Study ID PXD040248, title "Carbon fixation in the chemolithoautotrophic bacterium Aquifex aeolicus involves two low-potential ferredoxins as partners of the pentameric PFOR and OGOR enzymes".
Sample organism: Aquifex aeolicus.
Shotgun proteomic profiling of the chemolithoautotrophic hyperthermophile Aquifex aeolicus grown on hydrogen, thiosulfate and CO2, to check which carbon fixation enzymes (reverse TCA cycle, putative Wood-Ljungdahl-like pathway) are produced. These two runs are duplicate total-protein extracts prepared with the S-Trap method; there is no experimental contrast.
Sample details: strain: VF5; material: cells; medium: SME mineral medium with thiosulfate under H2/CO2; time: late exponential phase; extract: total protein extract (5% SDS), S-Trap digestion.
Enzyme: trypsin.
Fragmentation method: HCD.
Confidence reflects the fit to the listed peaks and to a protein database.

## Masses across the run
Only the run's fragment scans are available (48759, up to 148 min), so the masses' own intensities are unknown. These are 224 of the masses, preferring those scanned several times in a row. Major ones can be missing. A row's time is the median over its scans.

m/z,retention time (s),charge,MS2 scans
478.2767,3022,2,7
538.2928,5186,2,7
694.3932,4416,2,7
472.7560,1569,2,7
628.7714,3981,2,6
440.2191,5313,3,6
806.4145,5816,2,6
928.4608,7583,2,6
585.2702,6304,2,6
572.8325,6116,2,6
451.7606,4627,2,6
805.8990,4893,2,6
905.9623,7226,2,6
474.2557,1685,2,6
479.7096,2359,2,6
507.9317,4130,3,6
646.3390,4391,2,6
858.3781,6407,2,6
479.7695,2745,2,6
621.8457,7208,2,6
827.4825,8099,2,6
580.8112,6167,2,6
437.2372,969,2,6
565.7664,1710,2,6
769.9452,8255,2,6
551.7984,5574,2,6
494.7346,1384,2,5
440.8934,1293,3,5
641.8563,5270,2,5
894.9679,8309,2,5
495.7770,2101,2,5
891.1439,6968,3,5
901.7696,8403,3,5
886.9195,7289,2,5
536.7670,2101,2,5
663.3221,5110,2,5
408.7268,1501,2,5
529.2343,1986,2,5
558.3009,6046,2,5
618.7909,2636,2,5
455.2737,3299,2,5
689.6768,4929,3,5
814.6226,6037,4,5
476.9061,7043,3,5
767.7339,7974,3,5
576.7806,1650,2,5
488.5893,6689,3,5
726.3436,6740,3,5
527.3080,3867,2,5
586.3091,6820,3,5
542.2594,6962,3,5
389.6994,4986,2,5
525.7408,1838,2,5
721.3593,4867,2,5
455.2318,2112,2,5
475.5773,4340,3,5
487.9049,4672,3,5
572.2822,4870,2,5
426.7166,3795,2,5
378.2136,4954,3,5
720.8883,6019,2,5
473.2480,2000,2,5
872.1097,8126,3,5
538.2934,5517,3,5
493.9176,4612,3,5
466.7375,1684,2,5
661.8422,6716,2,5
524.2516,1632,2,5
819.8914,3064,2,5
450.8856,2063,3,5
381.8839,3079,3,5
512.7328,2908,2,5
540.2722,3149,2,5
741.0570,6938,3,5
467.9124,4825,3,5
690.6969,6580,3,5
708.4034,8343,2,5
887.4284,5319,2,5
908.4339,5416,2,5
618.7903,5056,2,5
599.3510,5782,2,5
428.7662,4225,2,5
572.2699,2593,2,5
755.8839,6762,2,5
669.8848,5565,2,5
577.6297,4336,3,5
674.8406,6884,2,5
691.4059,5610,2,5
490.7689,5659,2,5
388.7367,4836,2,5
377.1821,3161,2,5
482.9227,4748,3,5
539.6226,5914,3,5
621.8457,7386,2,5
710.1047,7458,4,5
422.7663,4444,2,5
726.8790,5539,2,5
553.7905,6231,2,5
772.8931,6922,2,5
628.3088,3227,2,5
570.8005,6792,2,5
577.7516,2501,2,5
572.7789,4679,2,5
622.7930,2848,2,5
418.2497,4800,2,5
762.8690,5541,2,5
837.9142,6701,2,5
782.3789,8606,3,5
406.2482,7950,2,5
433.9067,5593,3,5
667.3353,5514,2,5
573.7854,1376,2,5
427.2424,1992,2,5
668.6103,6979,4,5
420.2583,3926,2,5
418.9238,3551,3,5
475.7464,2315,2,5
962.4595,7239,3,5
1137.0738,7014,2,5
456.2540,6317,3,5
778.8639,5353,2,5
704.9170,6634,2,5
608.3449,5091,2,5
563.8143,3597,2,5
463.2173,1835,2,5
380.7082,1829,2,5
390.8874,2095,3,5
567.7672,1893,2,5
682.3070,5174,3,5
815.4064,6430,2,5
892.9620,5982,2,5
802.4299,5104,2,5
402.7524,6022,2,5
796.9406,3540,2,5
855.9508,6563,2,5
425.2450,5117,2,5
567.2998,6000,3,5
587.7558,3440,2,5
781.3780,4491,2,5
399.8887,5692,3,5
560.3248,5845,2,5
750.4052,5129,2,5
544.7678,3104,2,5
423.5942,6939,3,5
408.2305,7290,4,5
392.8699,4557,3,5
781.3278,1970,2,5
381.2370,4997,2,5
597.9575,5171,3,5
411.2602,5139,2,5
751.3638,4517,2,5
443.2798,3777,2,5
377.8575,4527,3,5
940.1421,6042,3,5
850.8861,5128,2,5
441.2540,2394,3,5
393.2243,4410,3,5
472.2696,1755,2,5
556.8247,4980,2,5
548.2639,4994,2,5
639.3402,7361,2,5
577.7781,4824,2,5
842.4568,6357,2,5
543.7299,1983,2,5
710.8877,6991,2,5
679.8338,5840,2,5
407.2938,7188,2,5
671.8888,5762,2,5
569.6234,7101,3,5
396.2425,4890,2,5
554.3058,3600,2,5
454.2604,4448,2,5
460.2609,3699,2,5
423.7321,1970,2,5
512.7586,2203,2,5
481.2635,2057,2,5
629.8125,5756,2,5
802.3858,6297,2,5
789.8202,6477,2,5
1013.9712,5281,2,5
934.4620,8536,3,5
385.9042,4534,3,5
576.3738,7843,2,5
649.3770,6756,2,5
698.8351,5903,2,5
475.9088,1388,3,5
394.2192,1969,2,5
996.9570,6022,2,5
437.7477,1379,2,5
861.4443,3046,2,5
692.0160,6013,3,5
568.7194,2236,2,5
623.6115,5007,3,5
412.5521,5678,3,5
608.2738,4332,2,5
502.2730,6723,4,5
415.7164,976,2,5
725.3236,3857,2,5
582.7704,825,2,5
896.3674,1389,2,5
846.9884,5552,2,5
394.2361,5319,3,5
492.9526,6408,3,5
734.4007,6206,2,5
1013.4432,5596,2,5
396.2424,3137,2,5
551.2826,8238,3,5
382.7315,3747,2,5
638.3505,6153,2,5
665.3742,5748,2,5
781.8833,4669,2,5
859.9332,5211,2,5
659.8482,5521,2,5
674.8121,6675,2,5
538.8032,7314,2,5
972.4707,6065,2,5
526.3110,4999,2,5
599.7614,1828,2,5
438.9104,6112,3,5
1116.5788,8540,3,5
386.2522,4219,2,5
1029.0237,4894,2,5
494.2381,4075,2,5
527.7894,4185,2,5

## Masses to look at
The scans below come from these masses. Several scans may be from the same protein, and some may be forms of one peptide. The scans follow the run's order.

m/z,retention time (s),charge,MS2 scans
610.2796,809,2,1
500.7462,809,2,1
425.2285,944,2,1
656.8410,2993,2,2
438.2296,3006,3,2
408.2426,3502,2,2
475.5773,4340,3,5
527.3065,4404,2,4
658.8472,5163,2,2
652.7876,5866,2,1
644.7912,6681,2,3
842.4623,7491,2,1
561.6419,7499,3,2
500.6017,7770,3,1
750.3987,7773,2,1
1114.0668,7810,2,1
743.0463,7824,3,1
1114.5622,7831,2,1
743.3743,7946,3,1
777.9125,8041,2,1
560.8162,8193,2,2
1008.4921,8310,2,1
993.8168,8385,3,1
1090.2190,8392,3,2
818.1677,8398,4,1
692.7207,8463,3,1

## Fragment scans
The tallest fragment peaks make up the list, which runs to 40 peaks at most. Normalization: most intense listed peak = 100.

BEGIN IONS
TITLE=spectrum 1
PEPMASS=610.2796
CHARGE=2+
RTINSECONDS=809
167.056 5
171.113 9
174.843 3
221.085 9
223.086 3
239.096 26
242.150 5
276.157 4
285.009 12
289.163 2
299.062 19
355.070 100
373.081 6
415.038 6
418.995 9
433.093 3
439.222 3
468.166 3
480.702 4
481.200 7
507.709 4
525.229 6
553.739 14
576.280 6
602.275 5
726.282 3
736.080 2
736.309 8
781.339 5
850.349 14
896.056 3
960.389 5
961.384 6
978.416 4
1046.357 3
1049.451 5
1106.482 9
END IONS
Peak assignments: 276.157 is y2 +EK; 439.222 is y3 +Y; 576.280 is y4 +H; 736.309 is y5 +C[Carbamidomethyl]; 850.349 is y6 +N; 978.416 is y7 +Q; 1049.451 is y8 +A; 525.229 is y8++; 1106.482 is y9 +G; 553.739 is y9++; 171.113 is b2 +LG; 242.150 is b3 +A; 781.339 is b7; 960.389 is y7-H2O; 961.384 is y7-NH3; 480.702 is y7-H2O++; 481.200 is y7-NH3++
ID: LGAQNC[Carbamidomethyl]HYEK, very strong
Source protein: Triosephosphate isomerase (tpiA, O66686)

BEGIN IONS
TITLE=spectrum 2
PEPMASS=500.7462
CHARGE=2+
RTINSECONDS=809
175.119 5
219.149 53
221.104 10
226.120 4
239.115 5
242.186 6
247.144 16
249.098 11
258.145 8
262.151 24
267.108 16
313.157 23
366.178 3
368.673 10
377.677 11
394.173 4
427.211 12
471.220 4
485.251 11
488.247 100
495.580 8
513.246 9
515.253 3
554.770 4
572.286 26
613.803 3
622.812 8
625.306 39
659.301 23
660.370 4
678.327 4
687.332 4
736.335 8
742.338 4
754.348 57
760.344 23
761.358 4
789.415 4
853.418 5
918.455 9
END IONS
Peak assignments: 175.119 is y1 +R; 262.151 is y2 +S; 488.247 is y4 +PE; 625.306 is y5 +H; 313.157 is y5++; 754.348 is y6 +E; 377.677 is y6++; 853.418 is y7 +V; 427.211 is y7++; 247.144 is b2 +FV; 513.246 is b4 +EH; 471.220 is y4-NH3; 736.335 is y6-H2O; 368.673 is y6-H2O++; 219.149 is a2; 485.251 is a4; 239.115 is int EH-CO; 249.098 is int EH-H2O; 267.108 is int EH; 366.178 is int VEH
ID: FVEHPESR, very strong
Source protein: Triosephosphate isomerase (tpiA, O66686)

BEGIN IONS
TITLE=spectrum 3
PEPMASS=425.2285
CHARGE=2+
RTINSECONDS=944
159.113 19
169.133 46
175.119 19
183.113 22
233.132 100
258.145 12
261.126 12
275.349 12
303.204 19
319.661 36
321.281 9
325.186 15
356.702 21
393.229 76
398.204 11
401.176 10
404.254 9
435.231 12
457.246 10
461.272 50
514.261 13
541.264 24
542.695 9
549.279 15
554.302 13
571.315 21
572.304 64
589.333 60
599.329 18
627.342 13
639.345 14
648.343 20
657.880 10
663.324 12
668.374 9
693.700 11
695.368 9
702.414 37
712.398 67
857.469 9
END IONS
Peak assignments: 303.204 is y3 +GVK; 404.254 is y4 +T; 461.272 is y5 +G; 589.333 is y6 +Q; 702.414 is y7 +L; 261.126 is b2 +M[Oxidation]L; 571.315 is y6-H2O; 572.304 is y6-NH3; 325.186 is b3-CH4SO; 639.345 is b7-CH4SO; 233.132 is a2; 393.229 is prec-CH4SO++; 258.145 is int TGV
ID: M[Oxidation]LQGTGVK, very strong
Source protein: Triosephosphate isomerase (tpiA, O66686)

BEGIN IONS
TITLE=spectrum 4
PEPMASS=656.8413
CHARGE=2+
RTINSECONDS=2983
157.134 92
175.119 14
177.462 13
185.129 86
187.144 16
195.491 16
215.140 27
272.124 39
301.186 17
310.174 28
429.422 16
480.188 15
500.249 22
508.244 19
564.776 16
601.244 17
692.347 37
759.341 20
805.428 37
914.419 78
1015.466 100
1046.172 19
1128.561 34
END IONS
Peak assignments: 500.249 is y4; 914.419 is y8; 1015.466 is y9 +T; 508.244 is y9++; 1128.561 is y10 +L; 564.776 is y10++; 185.129 is b2 +LA; 157.134 is a2; 187.144 is int LT-CO; 215.140 is int LT
ID: LALTGVEEHTDK, strong
Source protein: Triosephosphate isomerase (tpiA, O66686)

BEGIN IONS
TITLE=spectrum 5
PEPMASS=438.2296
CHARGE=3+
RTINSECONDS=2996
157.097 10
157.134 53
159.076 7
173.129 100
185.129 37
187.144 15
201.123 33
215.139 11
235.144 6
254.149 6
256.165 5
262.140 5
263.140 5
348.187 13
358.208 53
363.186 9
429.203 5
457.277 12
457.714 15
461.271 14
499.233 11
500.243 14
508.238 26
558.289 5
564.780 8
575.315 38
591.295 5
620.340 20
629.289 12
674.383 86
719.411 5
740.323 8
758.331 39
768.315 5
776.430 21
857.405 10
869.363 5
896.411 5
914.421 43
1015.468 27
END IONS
Same neutral mass as scan 4, in a different charge state and at about the same time. Recurring here: that scan's b2, y4, y8, y9, y9++ and y10++.
Peak assignments: 262.140 is y2 +DK; 363.186 is y3 +T; 500.243 is y4 +H; 629.289 is y5 +E; 758.331 is y6 +E; 857.405 is y7 +V; 429.203 is y7++; 914.421 is y8 +G; 457.714 is y8++; 1015.468 is y9 +T; 508.238 is y9++; 564.780 is y10++ +L; 185.129 is b2 +LA; 740.323 is y6-H2O; 896.411 is y8-H2O; 499.233 is y9-H2O++; 591.295 is y11-H2O++; 157.134 is a2; 159.076 is int TG; 187.144 is int LT-CO; 215.139 is int LT
ID: LALTGVEEHTDK, very strong
Source protein: Triosephosphate isomerase (tpiA, O66686)
Looks chimeric with: VGVYVPGGK/2 at m/z 438.25, with 157.097 is b2; 256.165 is b3; 358.208 is y4; 457.277 is y5; 620.340 is y6; 719.411 is y7; 776.430 is y8

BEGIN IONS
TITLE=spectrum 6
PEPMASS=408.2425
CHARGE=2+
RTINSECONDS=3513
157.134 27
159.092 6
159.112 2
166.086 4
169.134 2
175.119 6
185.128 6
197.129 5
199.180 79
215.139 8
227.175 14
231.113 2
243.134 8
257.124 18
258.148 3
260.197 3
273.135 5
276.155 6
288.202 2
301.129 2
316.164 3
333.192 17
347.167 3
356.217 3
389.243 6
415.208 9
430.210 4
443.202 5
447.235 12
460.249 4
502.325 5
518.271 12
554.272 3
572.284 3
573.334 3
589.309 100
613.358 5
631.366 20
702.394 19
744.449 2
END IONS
Peak assignments: 333.192 is y2 +WK; 447.235 is y3 +N; 518.271 is y4 +A; 589.309 is y5 +A; 702.394 is y6 +I; 227.175 is b2 +LI; 316.164 is y2-NH3; 430.210 is y3-NH3; 572.284 is y5-NH3; 199.180 is a2; 157.134 is int IA-CO; 185.128 is int IA; 257.124 is int AAN; 273.135 is int NW-CO; 301.129 is int NW; 443.202 is int AANW; 159.092 is imm. W
ID: LIAANWK, very strong
Source protein: Triosephosphate isomerase (tpiA, O66686)

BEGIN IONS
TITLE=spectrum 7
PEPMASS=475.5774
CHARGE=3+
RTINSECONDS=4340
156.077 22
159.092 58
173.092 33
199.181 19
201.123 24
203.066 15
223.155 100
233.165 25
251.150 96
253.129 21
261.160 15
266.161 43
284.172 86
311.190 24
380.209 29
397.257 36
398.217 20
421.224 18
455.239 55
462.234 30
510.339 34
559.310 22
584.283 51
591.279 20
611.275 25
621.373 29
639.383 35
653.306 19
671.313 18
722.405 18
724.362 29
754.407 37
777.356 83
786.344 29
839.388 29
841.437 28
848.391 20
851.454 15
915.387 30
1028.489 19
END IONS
Peak assignments: 284.172 is y2 +HK; 397.257 is y3 +I; 510.339 is y4 +L; 639.383 is y5 +E; 754.407 is y6 +D; 841.437 is y7 +S; 421.224 is y7++; 251.150 is b2 +HI; 398.217 is b3 +F; 455.239 is b4 +G; 584.283 is b5 +E; 671.313 is b6 +S; 786.344 is b7 +D; 915.387 is b8 +E; 266.161 is y2-H2O; 621.373 is y5-H2O; 311.190 is y5-H2O++; 380.209 is b3-H2O; 653.306 is b6-H2O; 223.155 is a2; 203.066 is int SD; 233.165 is int IF-CO; 261.160 is int IF
ID: HIFGESDELIHK, very strong
Source protein: Triosephosphate isomerase (tpiA, O66686)

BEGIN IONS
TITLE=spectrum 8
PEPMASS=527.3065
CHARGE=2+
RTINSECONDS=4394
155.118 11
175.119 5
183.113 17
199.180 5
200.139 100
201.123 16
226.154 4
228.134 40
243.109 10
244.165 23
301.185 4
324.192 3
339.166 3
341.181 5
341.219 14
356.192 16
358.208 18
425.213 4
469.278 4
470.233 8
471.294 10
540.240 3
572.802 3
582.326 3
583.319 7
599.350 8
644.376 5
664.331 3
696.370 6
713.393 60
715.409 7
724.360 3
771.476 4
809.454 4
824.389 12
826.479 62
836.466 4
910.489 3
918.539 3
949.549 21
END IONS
Peak assignments: 244.165 is y2 +PK; 358.208 is y3 +N; 471.294 is y4 +L; 599.350 is y5 +Q; 713.393 is y6 +N; 826.479 is y7 +I; 228.134 is b2 +NL; 341.219 is b3 +I; 583.319 is b5 +NQ; 226.154 is y2-H2O; 341.181 is y3-NH3; 582.326 is y5-NH3; 696.370 is y6-NH3; 809.454 is y7-NH3; 324.192 is b3-NH3; 200.139 is a2; 243.109 is int NQ; 356.192 is int INQ; 469.278 is int LINQ; 470.233 is int NQLN
ID: NLINQLNPK, very strong
Source protein: Triosephosphate isomerase (tpiA, O66686)

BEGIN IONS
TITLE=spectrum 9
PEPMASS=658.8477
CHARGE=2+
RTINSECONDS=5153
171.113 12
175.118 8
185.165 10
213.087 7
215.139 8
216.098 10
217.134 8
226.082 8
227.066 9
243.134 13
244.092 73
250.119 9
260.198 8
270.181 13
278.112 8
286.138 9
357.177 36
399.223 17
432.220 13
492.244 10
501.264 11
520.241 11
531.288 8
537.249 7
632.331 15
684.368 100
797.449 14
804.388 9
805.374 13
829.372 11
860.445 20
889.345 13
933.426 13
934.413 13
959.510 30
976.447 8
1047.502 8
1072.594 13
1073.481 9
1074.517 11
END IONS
Peak assignments: 432.220 is y4; 531.288 is y5 +V; 632.331 is y6 +T; 860.445 is y8 +DL; 959.510 is y9 +V; 1072.594 is y10 +I; 244.092 is b2 +DQ; 357.177 is b3 +I; 226.082 is b2-H2O; 227.066 is b2-NH3; 216.098 is a2; 215.139 is int LT
ID: DQIVDLTVGNNK at M+1, strong; alternatively LENYIPPDSIR, very weak
Another sequence also explains some of the peaks.
Source protein: Keratin, type I cytoskeletal 9 (KRT9, P35527, Homo sapiens) (or a close relative), a common contaminant

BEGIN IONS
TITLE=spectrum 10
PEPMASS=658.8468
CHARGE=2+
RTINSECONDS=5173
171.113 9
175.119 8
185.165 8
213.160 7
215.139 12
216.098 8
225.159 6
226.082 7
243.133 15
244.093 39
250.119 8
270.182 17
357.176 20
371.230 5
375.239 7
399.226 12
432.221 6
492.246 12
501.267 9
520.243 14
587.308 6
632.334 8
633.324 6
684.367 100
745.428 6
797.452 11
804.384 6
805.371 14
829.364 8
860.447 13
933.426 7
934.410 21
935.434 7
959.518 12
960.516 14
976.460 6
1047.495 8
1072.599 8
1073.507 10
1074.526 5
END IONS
Peak assignments: 175.119 is y1 +R; 375.239 is y3 +SI; 587.308 is y5 +PD; 684.367 is y6 +P; 797.452 is y7 +I; 399.226 is y7++; 960.516 is y8 +Y; 243.133 is b2 +LE; 357.176 is b3 +N; 520.243 is b4 +Y; 633.324 is b5 +I; 215.139 is a2; 492.246 is a4; 216.098 is int EN-CO; 226.082 is int EN-H2O; 244.093 is int EN
ID: LENYIPPDSIR, very strong
Source protein: Uncharacterized protein aq_2145 (aq_2145, O67901)

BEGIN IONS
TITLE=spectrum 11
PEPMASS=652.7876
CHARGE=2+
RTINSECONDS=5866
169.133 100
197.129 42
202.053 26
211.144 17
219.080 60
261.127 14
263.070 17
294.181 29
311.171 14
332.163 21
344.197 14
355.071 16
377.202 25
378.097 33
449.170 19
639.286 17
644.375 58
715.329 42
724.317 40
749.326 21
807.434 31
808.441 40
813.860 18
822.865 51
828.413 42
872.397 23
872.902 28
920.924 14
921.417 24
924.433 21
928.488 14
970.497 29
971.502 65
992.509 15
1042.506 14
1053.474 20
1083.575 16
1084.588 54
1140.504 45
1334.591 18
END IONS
Peak assignments: 294.181 is y2 +FK; 715.329 is y5 +YEE; 828.413 is y6 +I; 1042.506 is y8 +DV; 263.070 is b2 +M[Oxidation]D; 378.097 is b3 +D; 1140.504 is y9-NH3
ID: M[Oxidation]DDVIYEEFK, very strong
Source protein: Transcription termination factor Rho (rho, O67031)
Looks chimeric with: IPVFYGHSESISMETEK/3 at m/z 651.98, with 211.144 is b2; 377.202 is y3; 724.317 is y6; 924.433 is y8; 1053.474 is y9; 1334.591 is y12

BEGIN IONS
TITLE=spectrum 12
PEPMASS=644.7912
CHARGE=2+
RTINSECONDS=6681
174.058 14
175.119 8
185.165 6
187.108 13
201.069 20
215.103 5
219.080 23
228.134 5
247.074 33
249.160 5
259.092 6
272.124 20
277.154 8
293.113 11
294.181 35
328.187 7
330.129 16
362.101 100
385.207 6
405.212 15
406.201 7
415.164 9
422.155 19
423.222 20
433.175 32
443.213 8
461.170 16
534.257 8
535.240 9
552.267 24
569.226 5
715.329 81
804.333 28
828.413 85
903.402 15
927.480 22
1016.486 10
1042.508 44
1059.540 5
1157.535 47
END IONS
Compared with scan 11, the neutral mass is about 15.99 Da lighter. Recurring here: scan 11's y2, y5, y6 and y8. Shifted by that mass: that scan's b2 to 247.074, b3 to 362.101.
Peak assignments: 294.181 is y2 +FK; 423.222 is y3 +E; 552.267 is y4 +E; 715.329 is y5 +Y; 828.413 is y6 +I; 927.480 is y7 +V; 1042.508 is y8 +D; 1157.535 is y9 +D; 247.074 is b2 +MD; 362.101 is b3 +D; 461.170 is b4 +V; 277.154 is y2-NH3; 405.212 is y3-H2O; 406.201 is y3-NH3; 534.257 is y4-H2O; 535.240 is y4-NH3; 219.080 is a2; 433.175 is a4; 187.108 is int DV-CO; 215.103 is int DV; 259.092 is int EE; 293.113 is int YE; 328.187 is int DVI; 330.129 is int DDV; 422.155 is int YEE; 443.213 is int DDVI; 569.226 is int YEEF
ID: MDDVIYEEFK, very strong
Source protein: Transcription termination factor Rho (rho, O67031)

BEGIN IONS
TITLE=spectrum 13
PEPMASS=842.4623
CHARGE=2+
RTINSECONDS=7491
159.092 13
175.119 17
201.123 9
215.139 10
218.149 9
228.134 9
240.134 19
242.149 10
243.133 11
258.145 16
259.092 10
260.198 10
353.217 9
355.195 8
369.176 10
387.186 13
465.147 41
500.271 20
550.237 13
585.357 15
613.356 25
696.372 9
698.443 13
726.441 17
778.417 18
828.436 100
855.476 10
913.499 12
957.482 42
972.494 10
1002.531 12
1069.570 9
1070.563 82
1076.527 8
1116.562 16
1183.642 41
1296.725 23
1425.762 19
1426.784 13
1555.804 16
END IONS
Peak assignments: 175.119 is y1 +R; 828.436 is y6; 957.482 is y7 +E; 1070.563 is y8 +L; 1183.642 is y9 +L; 1296.725 is y10 +L; 1425.762 is y11 +E; 258.145 is b2 +KE; 387.186 is b3 +E; 500.271 is b4 +L; 613.356 is b5 +L; 726.441 is b6 +L; 855.476 is b7 +E; 240.134 is b2-H2O; 369.176 is b3-H2O; 585.357 is a5; 698.443 is a6; 215.139 is int EL-CO; 242.149 is int LQ; 243.133 is int EL; 259.092 is int EE; 159.092 is imm. W
ID: KEELLLEPWELQR at M+1, very strong
Source protein: Transcription termination factor Rho (rho, O67031)

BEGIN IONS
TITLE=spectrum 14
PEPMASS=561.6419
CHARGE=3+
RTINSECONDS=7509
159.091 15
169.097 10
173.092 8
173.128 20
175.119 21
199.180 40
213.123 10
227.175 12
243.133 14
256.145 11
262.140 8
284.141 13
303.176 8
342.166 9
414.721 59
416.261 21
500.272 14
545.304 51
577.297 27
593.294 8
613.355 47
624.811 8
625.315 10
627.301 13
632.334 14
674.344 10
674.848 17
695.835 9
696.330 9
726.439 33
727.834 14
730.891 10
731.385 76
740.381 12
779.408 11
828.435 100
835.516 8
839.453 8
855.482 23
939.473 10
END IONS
Peak assignments: 175.119 is y1 +R; 303.176 is y2 +Q; 416.261 is y3 +L; 545.304 is y4 +E; 731.385 is y5 +W; 828.435 is y6 +P; 414.721 is y6++; 500.272 is b4; 613.355 is b5 +L; 726.439 is b6 +L; 855.482 is b7 +E; 939.473 is y7-H2O; 199.180 is int LL-CO; 227.175 is int LL; 243.133 is int EL; 256.145 is int PW-CO; 284.141 is int PW; 159.091 is imm. W
ID: KEELLLEPWELQR, very strong
Source protein: Transcription termination factor Rho (rho, O67031)

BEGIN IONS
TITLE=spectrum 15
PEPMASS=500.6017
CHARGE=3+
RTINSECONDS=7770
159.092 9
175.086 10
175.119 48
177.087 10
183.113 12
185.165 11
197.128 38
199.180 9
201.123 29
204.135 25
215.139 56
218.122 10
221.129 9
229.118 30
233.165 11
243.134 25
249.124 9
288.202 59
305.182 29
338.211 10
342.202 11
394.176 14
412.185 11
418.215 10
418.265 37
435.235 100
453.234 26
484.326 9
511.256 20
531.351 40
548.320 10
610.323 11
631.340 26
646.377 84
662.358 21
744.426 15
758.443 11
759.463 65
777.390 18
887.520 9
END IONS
Peak assignments: 175.119 is y1 +R; 435.235 is y3 +PY; 218.122 is y3++; 548.320 is y4 +L; 662.358 is y5 +N; 777.390 is y6 +D; 249.124 is b2 +FT; 412.185 is b3 +Y; 511.256 is b4 +V; 610.323 is b5 +V; 394.176 is b3-H2O; 221.129 is a2
ID: FTYVVIDNLPYR, very strong
Source protein: Uncharacterized protein aq_2145 (aq_2145, O67901)
Looks chimeric with: ELLDILTGK/2 at m/z 501.30, with 204.135 is y2; 243.134 is b2; 305.182 is y3; 418.265 is y4; 531.351 is y5; 646.377 is y6; 759.463 is y7

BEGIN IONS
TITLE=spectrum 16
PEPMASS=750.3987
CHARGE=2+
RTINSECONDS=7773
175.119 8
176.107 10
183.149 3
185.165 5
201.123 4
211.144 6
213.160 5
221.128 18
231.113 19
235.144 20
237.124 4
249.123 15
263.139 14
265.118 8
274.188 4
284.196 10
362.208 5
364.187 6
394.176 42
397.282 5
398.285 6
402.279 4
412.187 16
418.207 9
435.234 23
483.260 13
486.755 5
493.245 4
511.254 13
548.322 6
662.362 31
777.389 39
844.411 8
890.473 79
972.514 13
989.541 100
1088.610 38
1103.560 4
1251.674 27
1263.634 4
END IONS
Same neutral mass as scan 15, at another charge and at about the same time. Recurring here: that scan's b2, b3, b4, y1, y3, y4, y5 and y6.
Peak assignments: 175.119 is y1 +R; 435.234 is y3 +PY; 548.322 is y4 +L; 662.362 is y5 +N; 777.389 is y6 +D; 890.473 is y7 +I; 989.541 is y8 +V; 1088.610 is y9 +V; 1251.674 is y10 +Y; 249.123 is b2 +FT; 412.187 is b3 +Y; 511.254 is b4 +V; 418.207 is y3-NH3; 972.514 is y8-NH3; 231.113 is b2-H2O; 394.176 is b3-H2O; 493.245 is b4-H2O; 221.128 is a2; 483.260 is a4; 183.149 is int LP-CO; 185.165 is int VI-CO; 211.144 is int LP; 213.160 is int VI; 235.144 is int YV-CO; 237.124 is int TY-CO; 263.139 is int YV; 265.118 is int TY; 362.208 is int YVV; 364.187 is int TYV
ID: FTYVVIDNLPYR, very strong
Source protein: Uncharacterized protein aq_2145 (aq_2145, O67901)

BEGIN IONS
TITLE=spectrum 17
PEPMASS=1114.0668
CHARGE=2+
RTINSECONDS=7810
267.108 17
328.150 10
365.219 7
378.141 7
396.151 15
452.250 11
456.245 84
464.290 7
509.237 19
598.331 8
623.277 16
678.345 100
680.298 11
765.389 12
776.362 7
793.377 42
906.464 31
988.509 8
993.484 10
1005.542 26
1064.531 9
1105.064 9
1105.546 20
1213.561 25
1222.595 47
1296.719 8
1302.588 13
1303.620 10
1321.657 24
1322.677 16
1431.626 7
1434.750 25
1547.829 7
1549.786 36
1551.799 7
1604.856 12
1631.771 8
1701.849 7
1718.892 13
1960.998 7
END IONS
Peak assignments: 365.219 is y3 +FAK; 452.250 is y4 +S; 678.345 is y6 +PE; 993.484 is y9 +SLD; 1064.531 is y10 +A; 1222.595 is y12 +GT; 1547.829 is y15 +LLV; 1604.856 is y16 +G; 1718.892 is y17 +N; 1960.998 is y19 +EI; 267.108 is b2 +HE; 396.151 is b3 +E; 509.237 is b4 +I; 623.277 is b5 +N; 680.298 is b6 +G; 793.377 is b7 +L; 906.464 is b8 +L; 1005.542 is b9 +V; 1321.657 is b13; 1434.750 is b14 +L; 1549.786 is b15 +D; 1701.849 is y17-NH3; 378.141 is b3-H2O; 776.362 is b7-NH3; 988.509 is b9-NH3; 765.389 is a7; 1105.064 is prec-H2O++; 1105.546 is prec-NH3++
ID: HEEINGLLVGTASLDPESFAK, very strong
Source protein: Triosephosphate isomerase (tpiA, O66686)

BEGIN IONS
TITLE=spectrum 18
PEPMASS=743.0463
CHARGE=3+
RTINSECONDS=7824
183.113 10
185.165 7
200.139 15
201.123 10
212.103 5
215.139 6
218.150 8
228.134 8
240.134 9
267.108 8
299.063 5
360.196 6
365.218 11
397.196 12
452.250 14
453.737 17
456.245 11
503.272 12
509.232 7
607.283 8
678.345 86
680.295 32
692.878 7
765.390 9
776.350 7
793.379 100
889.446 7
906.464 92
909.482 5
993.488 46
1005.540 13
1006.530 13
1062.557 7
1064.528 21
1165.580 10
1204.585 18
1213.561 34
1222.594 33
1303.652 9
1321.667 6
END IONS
Same neutral mass as scan 17, at another charge and at about the same time. Recurring here: that scan's b9, b13, y3, y4, y6, y9, y10 and y12.
Peak assignments: 218.150 is y2 +AK; 365.218 is y3 +F; 183.113 is y3++; 452.250 is y4 +S; 678.345 is y6 +PE; 993.488 is y9 +SLD; 1064.528 is y10 +A; 1165.580 is y11 +T; 1222.594 is y12 +G; 267.108 is b2 +HE; 509.232 is b4 +EI; 680.295 is b6 +NG; 793.379 is b7 +L; 397.196 is b7++; 906.464 is b8 +L; 453.737 is b8++; 1005.540 is b9 +V; 503.272 is b9++; 1062.557 is b10 +G; 1321.667 is b13 +TAS; 200.139 is y2-H2O; 201.123 is y2-NH3; 1204.585 is y12-H2O; 776.350 is b7-NH3; 889.446 is b8-NH3; 1303.652 is b13-H2O; 765.390 is a7; 228.134 is int IN
ID: HEEINGLLVGTASLDPESFAK, very strong
Source protein: Triosephosphate isomerase (tpiA, O66686)

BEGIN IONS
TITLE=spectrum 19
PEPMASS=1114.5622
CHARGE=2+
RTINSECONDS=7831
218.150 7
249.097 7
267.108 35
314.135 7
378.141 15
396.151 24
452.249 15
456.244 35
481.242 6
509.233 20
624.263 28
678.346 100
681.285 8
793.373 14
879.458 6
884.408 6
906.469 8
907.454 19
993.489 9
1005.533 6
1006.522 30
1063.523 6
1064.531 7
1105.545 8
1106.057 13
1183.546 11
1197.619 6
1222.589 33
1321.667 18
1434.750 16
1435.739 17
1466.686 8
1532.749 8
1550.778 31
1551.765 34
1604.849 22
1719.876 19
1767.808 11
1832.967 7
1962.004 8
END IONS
Relative to scan 17, the neutral mass is about 0.99 Da heavier. Recurring here: scan 17's b3, b4, y4, y6, y9, y10, y12 and y16. Shifted by that mass: that scan's b5 to 624.263, b6 to 681.285, b8 to 907.454, b9 to 1006.522, b14 to 1435.739.
Peak assignments: 218.150 is y2 +AK; 452.249 is y4 +SF; 678.346 is y6 +PE; 793.373 is y7 +D; 906.469 is y8 +L; 993.489 is y9 +S; 1064.531 is y10 +A; 1222.589 is y12 +GT; 1321.667 is y13 +V; 1434.750 is y14 +L; 1604.849 is y16 +GL; 1719.876 is y17 +N[Deamidated]; 1832.967 is y18 +I; 1962.004 is y19 +E; 267.108 is b2 +HE; 396.151 is b3 +E; 509.233 is b4 +I; 624.263 is b5 +N[Deamidated]; 681.285 is b6 +G; 907.454 is b8 +LL; 1006.522 is b9 +V; 1435.739 is b14; 1550.778 is b15 +D; 249.097 is b2-H2O; 378.141 is b3-H2O; 1532.749 is b15-H2O; 481.242 is a4; 879.458 is a8; 1105.545 is prec-H2O++; 1106.057 is prec-NH3++; 314.135 is int PES
ID: HEEIN[Deamidated]GLLVGTASLDPESFAK, very strong
Source protein: Triosephosphate isomerase (tpiA, O66686)

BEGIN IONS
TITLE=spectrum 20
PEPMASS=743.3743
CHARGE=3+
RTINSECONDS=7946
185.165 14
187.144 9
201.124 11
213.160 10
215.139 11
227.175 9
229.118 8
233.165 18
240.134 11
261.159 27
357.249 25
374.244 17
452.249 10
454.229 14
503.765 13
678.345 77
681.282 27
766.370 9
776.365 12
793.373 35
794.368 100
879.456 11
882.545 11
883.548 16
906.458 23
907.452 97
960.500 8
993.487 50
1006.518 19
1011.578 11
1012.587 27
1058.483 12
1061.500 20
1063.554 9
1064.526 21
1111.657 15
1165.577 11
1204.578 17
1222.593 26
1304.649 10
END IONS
Same neutral mass as scan 19, at another charge, but 2 min later. The peaks in common include that scan's b9, y4, y6, y7, y8, y9, y10 and y12.
Peak assignments: 452.249 is y4; 678.345 is y6 +PE; 793.373 is y7 +D; 906.458 is y8 +L; 993.487 is y9 +S; 1064.526 is y10 +A; 1165.577 is y11 +T; 1222.593 is y12 +G; 681.282 is b6; 794.368 is b7 +L; 907.452 is b8 +L; 454.229 is b8++; 1006.518 is b9 +V; 503.765 is b9++; 201.124 is y2-NH3; 1204.578 is y12-H2O; 776.365 is b7-H2O; 1304.649 is b13-H2O; 766.370 is a7; 879.456 is a8; 185.165 is int LV-CO; 213.160 is int LV; 227.175 is int LL; 229.118 is int IN[Deamidated]
ID: HEEIN[Deamidated]GLLVGTASLDPESFAK, strong
Source protein: Triosephosphate isomerase (tpiA, O66686)

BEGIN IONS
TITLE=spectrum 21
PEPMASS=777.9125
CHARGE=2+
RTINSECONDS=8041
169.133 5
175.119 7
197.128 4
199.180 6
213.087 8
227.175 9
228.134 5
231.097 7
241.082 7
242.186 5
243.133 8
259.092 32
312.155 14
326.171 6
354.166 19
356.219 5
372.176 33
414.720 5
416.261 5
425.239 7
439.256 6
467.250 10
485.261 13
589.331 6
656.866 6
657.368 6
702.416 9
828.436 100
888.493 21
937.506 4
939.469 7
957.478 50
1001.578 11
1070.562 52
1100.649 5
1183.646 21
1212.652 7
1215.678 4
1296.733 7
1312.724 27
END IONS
Relative to scan 14, the neutral mass is about 128.09 Da lighter. Recurring here: that scan's y1, y3, y6 and y6++. Moved by the same mass: scan 14's b4 to 372.176 (b3 here), b5 to 485.261 (b4 here).
Peak assignments: 175.119 is y1 +R; 416.261 is y3 +LQ; 828.436 is y6 +PWE; 414.720 is y6++; 957.478 is y7 +E; 1070.562 is y8 +L; 1183.646 is y9 +L; 1296.733 is y10 +L; 259.092 is b2 +EE; 372.176 is b3 +L; 485.261 is b4 +L; 939.469 is y7-H2O; 241.082 is b2-H2O; 354.166 is b3-H2O; 467.250 is b4-H2O; 231.097 is a2; 199.180 is int LL-CO; 227.175 is int LL; 243.133 is int EL; 356.219 is int ELL
ID: EELLLEPWELQR, very strong
Source protein: Transcription termination factor Rho (rho, O67031)
Looks chimeric with: KLPDVIWIVDTVR/2 at m/z 777.46, with 242.186 is b2; 589.331 is y5; 702.416 is y6; 888.493 is y7; 1001.578 is y8; 1100.649 is y9; 1215.678 is y10; 1312.724 is y11

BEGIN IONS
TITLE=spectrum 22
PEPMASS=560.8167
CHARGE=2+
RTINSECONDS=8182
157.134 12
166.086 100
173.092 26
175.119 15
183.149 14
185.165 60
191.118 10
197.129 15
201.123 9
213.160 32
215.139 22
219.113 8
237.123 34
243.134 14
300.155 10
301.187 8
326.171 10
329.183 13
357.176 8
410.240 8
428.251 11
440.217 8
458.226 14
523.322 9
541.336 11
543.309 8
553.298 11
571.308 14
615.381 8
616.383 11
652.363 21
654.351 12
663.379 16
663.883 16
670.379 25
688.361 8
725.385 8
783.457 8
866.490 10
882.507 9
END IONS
Peak assignments: 166.086 is y1 +F; 237.123 is y2 +A; 213.160 is b2 +VL; 428.251 is b5 +TGG; 541.336 is b6 +I; 670.379 is b7 +E; 783.457 is b8 +I; 219.113 is y2-H2O; 410.240 is b5-H2O; 523.322 is b6-H2O; 652.363 is b7-H2O; 866.490 is b9-H2O; 185.165 is a2; 173.092 is int TA; 197.129 is int LT-H2O; 215.139 is int LT; 243.134 is int IE; 300.155 is int GIE; 329.183 is int LTGG; 357.176 is int GGIE
ID: VLTGGIEITAF, very strong
Source protein: Transcription termination factor Rho (rho, O67031)

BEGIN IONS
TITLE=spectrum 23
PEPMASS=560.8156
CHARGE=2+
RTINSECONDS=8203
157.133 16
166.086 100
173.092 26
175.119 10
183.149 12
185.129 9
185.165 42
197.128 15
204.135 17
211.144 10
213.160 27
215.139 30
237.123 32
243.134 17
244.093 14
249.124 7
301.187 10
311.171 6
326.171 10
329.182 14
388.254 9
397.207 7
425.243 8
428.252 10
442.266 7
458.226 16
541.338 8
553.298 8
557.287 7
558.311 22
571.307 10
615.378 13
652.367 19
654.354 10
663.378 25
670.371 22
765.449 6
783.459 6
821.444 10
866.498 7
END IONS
The same precursor as scan 22 and at about the same time. Recurring here: scan 22's b2, b5, b6, b7, b8, y1 and y2.
Peak assignments: 166.086 is y1 +F; 237.123 is y2 +A; 213.160 is b2 +VL; 428.252 is b5 +TGG; 541.338 is b6 +I; 670.371 is b7 +E; 783.459 is b8 +I; 652.367 is b7-H2O; 765.449 is b8-H2O; 866.498 is b9-H2O; 185.165 is a2; 173.092 is int TA; 197.128 is int LT-H2O; 215.139 is int LT; 243.134 is int IE; 329.182 is int LTGG
ID: VLTGGIEITAF, very strong
Source protein: Transcription termination factor Rho (rho, O67031)

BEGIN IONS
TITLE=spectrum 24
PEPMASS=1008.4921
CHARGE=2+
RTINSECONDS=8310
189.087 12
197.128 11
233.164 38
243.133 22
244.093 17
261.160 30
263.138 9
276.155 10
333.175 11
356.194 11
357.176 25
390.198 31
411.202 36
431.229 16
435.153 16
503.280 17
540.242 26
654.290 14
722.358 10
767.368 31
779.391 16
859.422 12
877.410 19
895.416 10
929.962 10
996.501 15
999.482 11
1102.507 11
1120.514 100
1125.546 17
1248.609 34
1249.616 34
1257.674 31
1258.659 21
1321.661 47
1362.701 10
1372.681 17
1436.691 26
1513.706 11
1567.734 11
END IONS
Peak assignments: 276.155 is y2 +EK; 996.501 is y8; 1125.546 is y9 +E; 1321.661 is y11 +PV; 1436.691 is y12 +D; 1567.734 is y13 +M; 261.160 is b2 +FL; 1257.674 is y11-CH4SO; 431.229 is b4-H2O; 233.164 is a2; 999.482 is prec-H2O++; 390.198 is int EFL; 435.153 is int STMD
ID: FLSTMDPVEAM[Oxidation]EFLLEK, strong
Source protein: Transcription termination factor Rho (rho, O67031)

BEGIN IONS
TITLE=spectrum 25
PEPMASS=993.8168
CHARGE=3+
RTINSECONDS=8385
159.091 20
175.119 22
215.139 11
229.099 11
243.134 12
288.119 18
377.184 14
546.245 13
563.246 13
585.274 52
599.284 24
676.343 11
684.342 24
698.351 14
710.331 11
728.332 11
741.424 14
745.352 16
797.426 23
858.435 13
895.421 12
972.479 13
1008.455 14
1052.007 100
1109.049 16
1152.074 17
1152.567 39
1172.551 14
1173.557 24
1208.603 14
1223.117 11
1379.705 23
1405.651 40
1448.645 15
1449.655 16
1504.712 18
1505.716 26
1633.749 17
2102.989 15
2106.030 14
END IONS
Peak assignments: 175.119 is y1 +R; 585.274 is y5; 684.342 is y6 +V; 797.426 is y7 +I; 1405.651 is y12; 1504.712 is y13 +V; 1633.749 is y14 +E; 2102.989 is y18; 1052.007 is y18++; 1152.074 is y20++ +SI; 1208.603 is y21++ +I; 377.184 is b4; 563.246 is b6 +GE; 745.352 is b8-H2O; 858.435 is b9-H2O; 215.139 is int EI-CO; 229.099 is int PM; 243.134 is int EI; 288.119 is int TGE; 599.284 is int PMLQE; 698.351 is int PMLQEV; 1152.567 is y20++ isotope; 1505.716 is y13 isotope
ID: GAFTGEISIPMLQEVGC[Carbamidomethyl]EYVIVGHSER at M+1, strong
Source protein: Triosephosphate isomerase (tpiA, O66686)

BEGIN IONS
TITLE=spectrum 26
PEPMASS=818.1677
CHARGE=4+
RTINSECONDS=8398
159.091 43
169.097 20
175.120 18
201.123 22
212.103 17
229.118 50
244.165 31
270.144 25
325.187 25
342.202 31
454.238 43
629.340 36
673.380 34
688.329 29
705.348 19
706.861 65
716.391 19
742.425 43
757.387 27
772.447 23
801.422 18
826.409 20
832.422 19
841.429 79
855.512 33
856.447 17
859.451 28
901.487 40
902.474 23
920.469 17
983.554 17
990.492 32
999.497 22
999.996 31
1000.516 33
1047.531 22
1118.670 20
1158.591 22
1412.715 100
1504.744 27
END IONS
Peak assignments: 175.120 is y1 +R; 673.380 is y5; 772.447 is y6 +V; 901.487 is y7 +E; 1412.715 is y12; 706.861 is y12++; 757.387 is y13++ +T; 841.429 is y15++ +PA; 920.469 is y17++ +GT; 999.497 is y19++ +GT; 229.118 is b2 +ID; 342.202 is b3 +I; 705.348 is b6 +AYE; 1158.591 is b10; 832.422 is y15-H2O++; 990.492 is y19-H2O++; 1047.531 is y20-NH3++; 201.123 is a2; 169.097 is int PA; 270.144 is int TPA; 159.091 is imm. W; 999.996 is y19++ isotope
ID: IDIAYEPVWAIGTGTPATPEDAVEVHTFIR at M+1, strong
Source protein: Triosephosphate isomerase (tpiA, O66686)

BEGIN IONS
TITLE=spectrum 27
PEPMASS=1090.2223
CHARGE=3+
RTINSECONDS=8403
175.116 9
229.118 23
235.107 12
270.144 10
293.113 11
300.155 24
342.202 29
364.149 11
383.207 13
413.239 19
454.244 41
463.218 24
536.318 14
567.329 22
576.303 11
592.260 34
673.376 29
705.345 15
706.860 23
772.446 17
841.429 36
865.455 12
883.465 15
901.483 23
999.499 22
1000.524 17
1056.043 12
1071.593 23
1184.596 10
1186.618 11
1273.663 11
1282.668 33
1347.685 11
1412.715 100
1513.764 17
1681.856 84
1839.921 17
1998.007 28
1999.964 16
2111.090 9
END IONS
Peak assignments: 175.116 is y1 +R; 536.318 is y4 +TFI; 673.376 is y5 +H; 772.446 is y6 +V; 1071.593 is y9 +AVE; 1186.618 is y10 +D; 1412.715 is y12 +PE; 706.860 is y12++; 1513.764 is y13 +T; 1681.856 is y15 +PA; 841.429 is y15++; 1839.921 is y17 +GT; 1998.007 is y19 +GT; 999.499 is y19++; 2111.090 is y20 +I; 1056.043 is y20++; 1184.596 is y22++ +WA; 1282.668 is y24++ +PV; 229.118 is b2 +ID; 342.202 is b3 +I; 413.239 is b4 +A; 576.303 is b5 +Y; 705.345 is b6 +E; 1273.663 is y24-H2O++; 235.107 is int AY; 270.144 is int TPA; 293.113 is int YE; 300.155 is int DIA; 364.149 is int AYE; 383.207 is int PVW; 454.244 is int PVWA; 463.218 is int DIAY; 567.329 is int PVWAI
ID: IDIAYEPVWAIGTGTPATPEDAVEVHTFIR, very strong
Source protein: Triosephosphate isomerase (tpiA, O66686)

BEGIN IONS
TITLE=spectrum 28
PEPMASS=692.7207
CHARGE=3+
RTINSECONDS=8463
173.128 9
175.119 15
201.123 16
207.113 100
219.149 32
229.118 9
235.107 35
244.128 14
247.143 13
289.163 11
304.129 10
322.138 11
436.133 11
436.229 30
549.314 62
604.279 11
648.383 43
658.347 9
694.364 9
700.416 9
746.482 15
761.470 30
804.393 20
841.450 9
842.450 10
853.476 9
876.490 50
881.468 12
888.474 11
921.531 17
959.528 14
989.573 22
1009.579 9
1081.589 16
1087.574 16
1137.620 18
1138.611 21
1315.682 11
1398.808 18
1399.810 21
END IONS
Peak assignments: 175.119 is y1 +R; 289.163 is y2 +N; 436.229 is y3 +F; 549.314 is y4 +L; 648.383 is y5 +V; 761.470 is y6 +L; 876.490 is y7 +D; 989.573 is y8 +L; 1398.808 is y12; 921.531 is y16++; 235.107 is b2 +SF; 322.138 is b3 +S; 888.474 is b8; 959.528 is b9 +A; 1087.574 is b10 +Q; 1315.682 is b12 +LD; 658.347 is b12++; 304.129 is b3-H2O; 207.113 is a2; 173.128 is int SL-CO; 201.123 is int SL; 229.118 is int LD; 244.128 is int DK; 1399.810 is y12 isotope
ID: SFSLDKPIAQLDLVLFNR, very strong
Source protein: Uncharacterized protein aq_2145 (aq_2145, O67901)

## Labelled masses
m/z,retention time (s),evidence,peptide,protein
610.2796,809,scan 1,LGAQNC[Carbamidomethyl]HYEK,tpiA
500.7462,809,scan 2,FVEHPESR,tpiA
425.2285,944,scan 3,M[Oxidation]LQGTGVK,tpiA
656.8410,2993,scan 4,LALTGVEEHTDK,tpiA
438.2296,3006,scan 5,LALTGVEEHTDK,tpiA
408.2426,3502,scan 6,LIAANWK,tpiA
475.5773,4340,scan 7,HIFGESDELIHK,tpiA
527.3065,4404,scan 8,NLINQLNPK,tpiA
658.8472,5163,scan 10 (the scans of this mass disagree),LENYIPPDSIR,aq_2145
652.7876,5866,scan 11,M[Oxidation]DDVIYEEFK,rho
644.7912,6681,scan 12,MDDVIYEEFK,rho
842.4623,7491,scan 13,KEELLLEPWELQR at M+1,rho
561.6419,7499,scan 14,KEELLLEPWELQR,rho
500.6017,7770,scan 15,FTYVVIDNLPYR,aq_2145
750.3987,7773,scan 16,FTYVVIDNLPYR,aq_2145
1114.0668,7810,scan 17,HEEINGLLVGTASLDPESFAK,tpiA
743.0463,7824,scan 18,HEEINGLLVGTASLDPESFAK,tpiA
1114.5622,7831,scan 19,HEEIN[Deamidated]GLLVGTASLDPESFAK,tpiA
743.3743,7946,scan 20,HEEIN[Deamidated]GLLVGTASLDPESFAK,tpiA
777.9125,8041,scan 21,EELLLEPWELQR,rho
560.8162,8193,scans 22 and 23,VLTGGIEITAF,rho
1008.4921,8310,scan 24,FLSTMDPVEAM[Oxidation]EFLLEK,rho
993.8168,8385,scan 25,GAFTGEISIPMLQEVGC[Carbamidomethyl]EYVIVGHSER at M+1,tpiA
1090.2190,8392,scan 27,IDIAYEPVWAIGTGTPATPEDAVEVHTFIR,tpiA
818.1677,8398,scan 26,IDIAYEPVWAIGTGTPATPEDAVEVHTFIR at M+1,tpiA
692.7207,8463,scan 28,SFSLDKPIAQLDLVLFNR,aq_2145

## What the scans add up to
- Scans 1, 2, 3, 4, 5, 6, 7, 8, 17, 18, 19, 20, 25, 26 and 27: 10 peptides of Triosephosphate isomerase (tpiA, O66686). These scans cover residues 4-10, 28-35, 52-69, 71-97, 99-110, 148-198 and 222-242 of its 247 residues.
- Scans 10, 15, 16 and 28: 3 peptides of Uncharacterized protein aq_2145 (aq_2145, O67901). These scans cover residues 153-170, 172-182 and 184-195 of its 216 residues.
- Scans 11, 12, 13, 14, 21, 22, 23 and 24: 5 peptides of Transcription termination factor Rho (rho, O67031). These scans cover residues 302-312, 345-354, 385-397 and 404-420 of its 436 residues.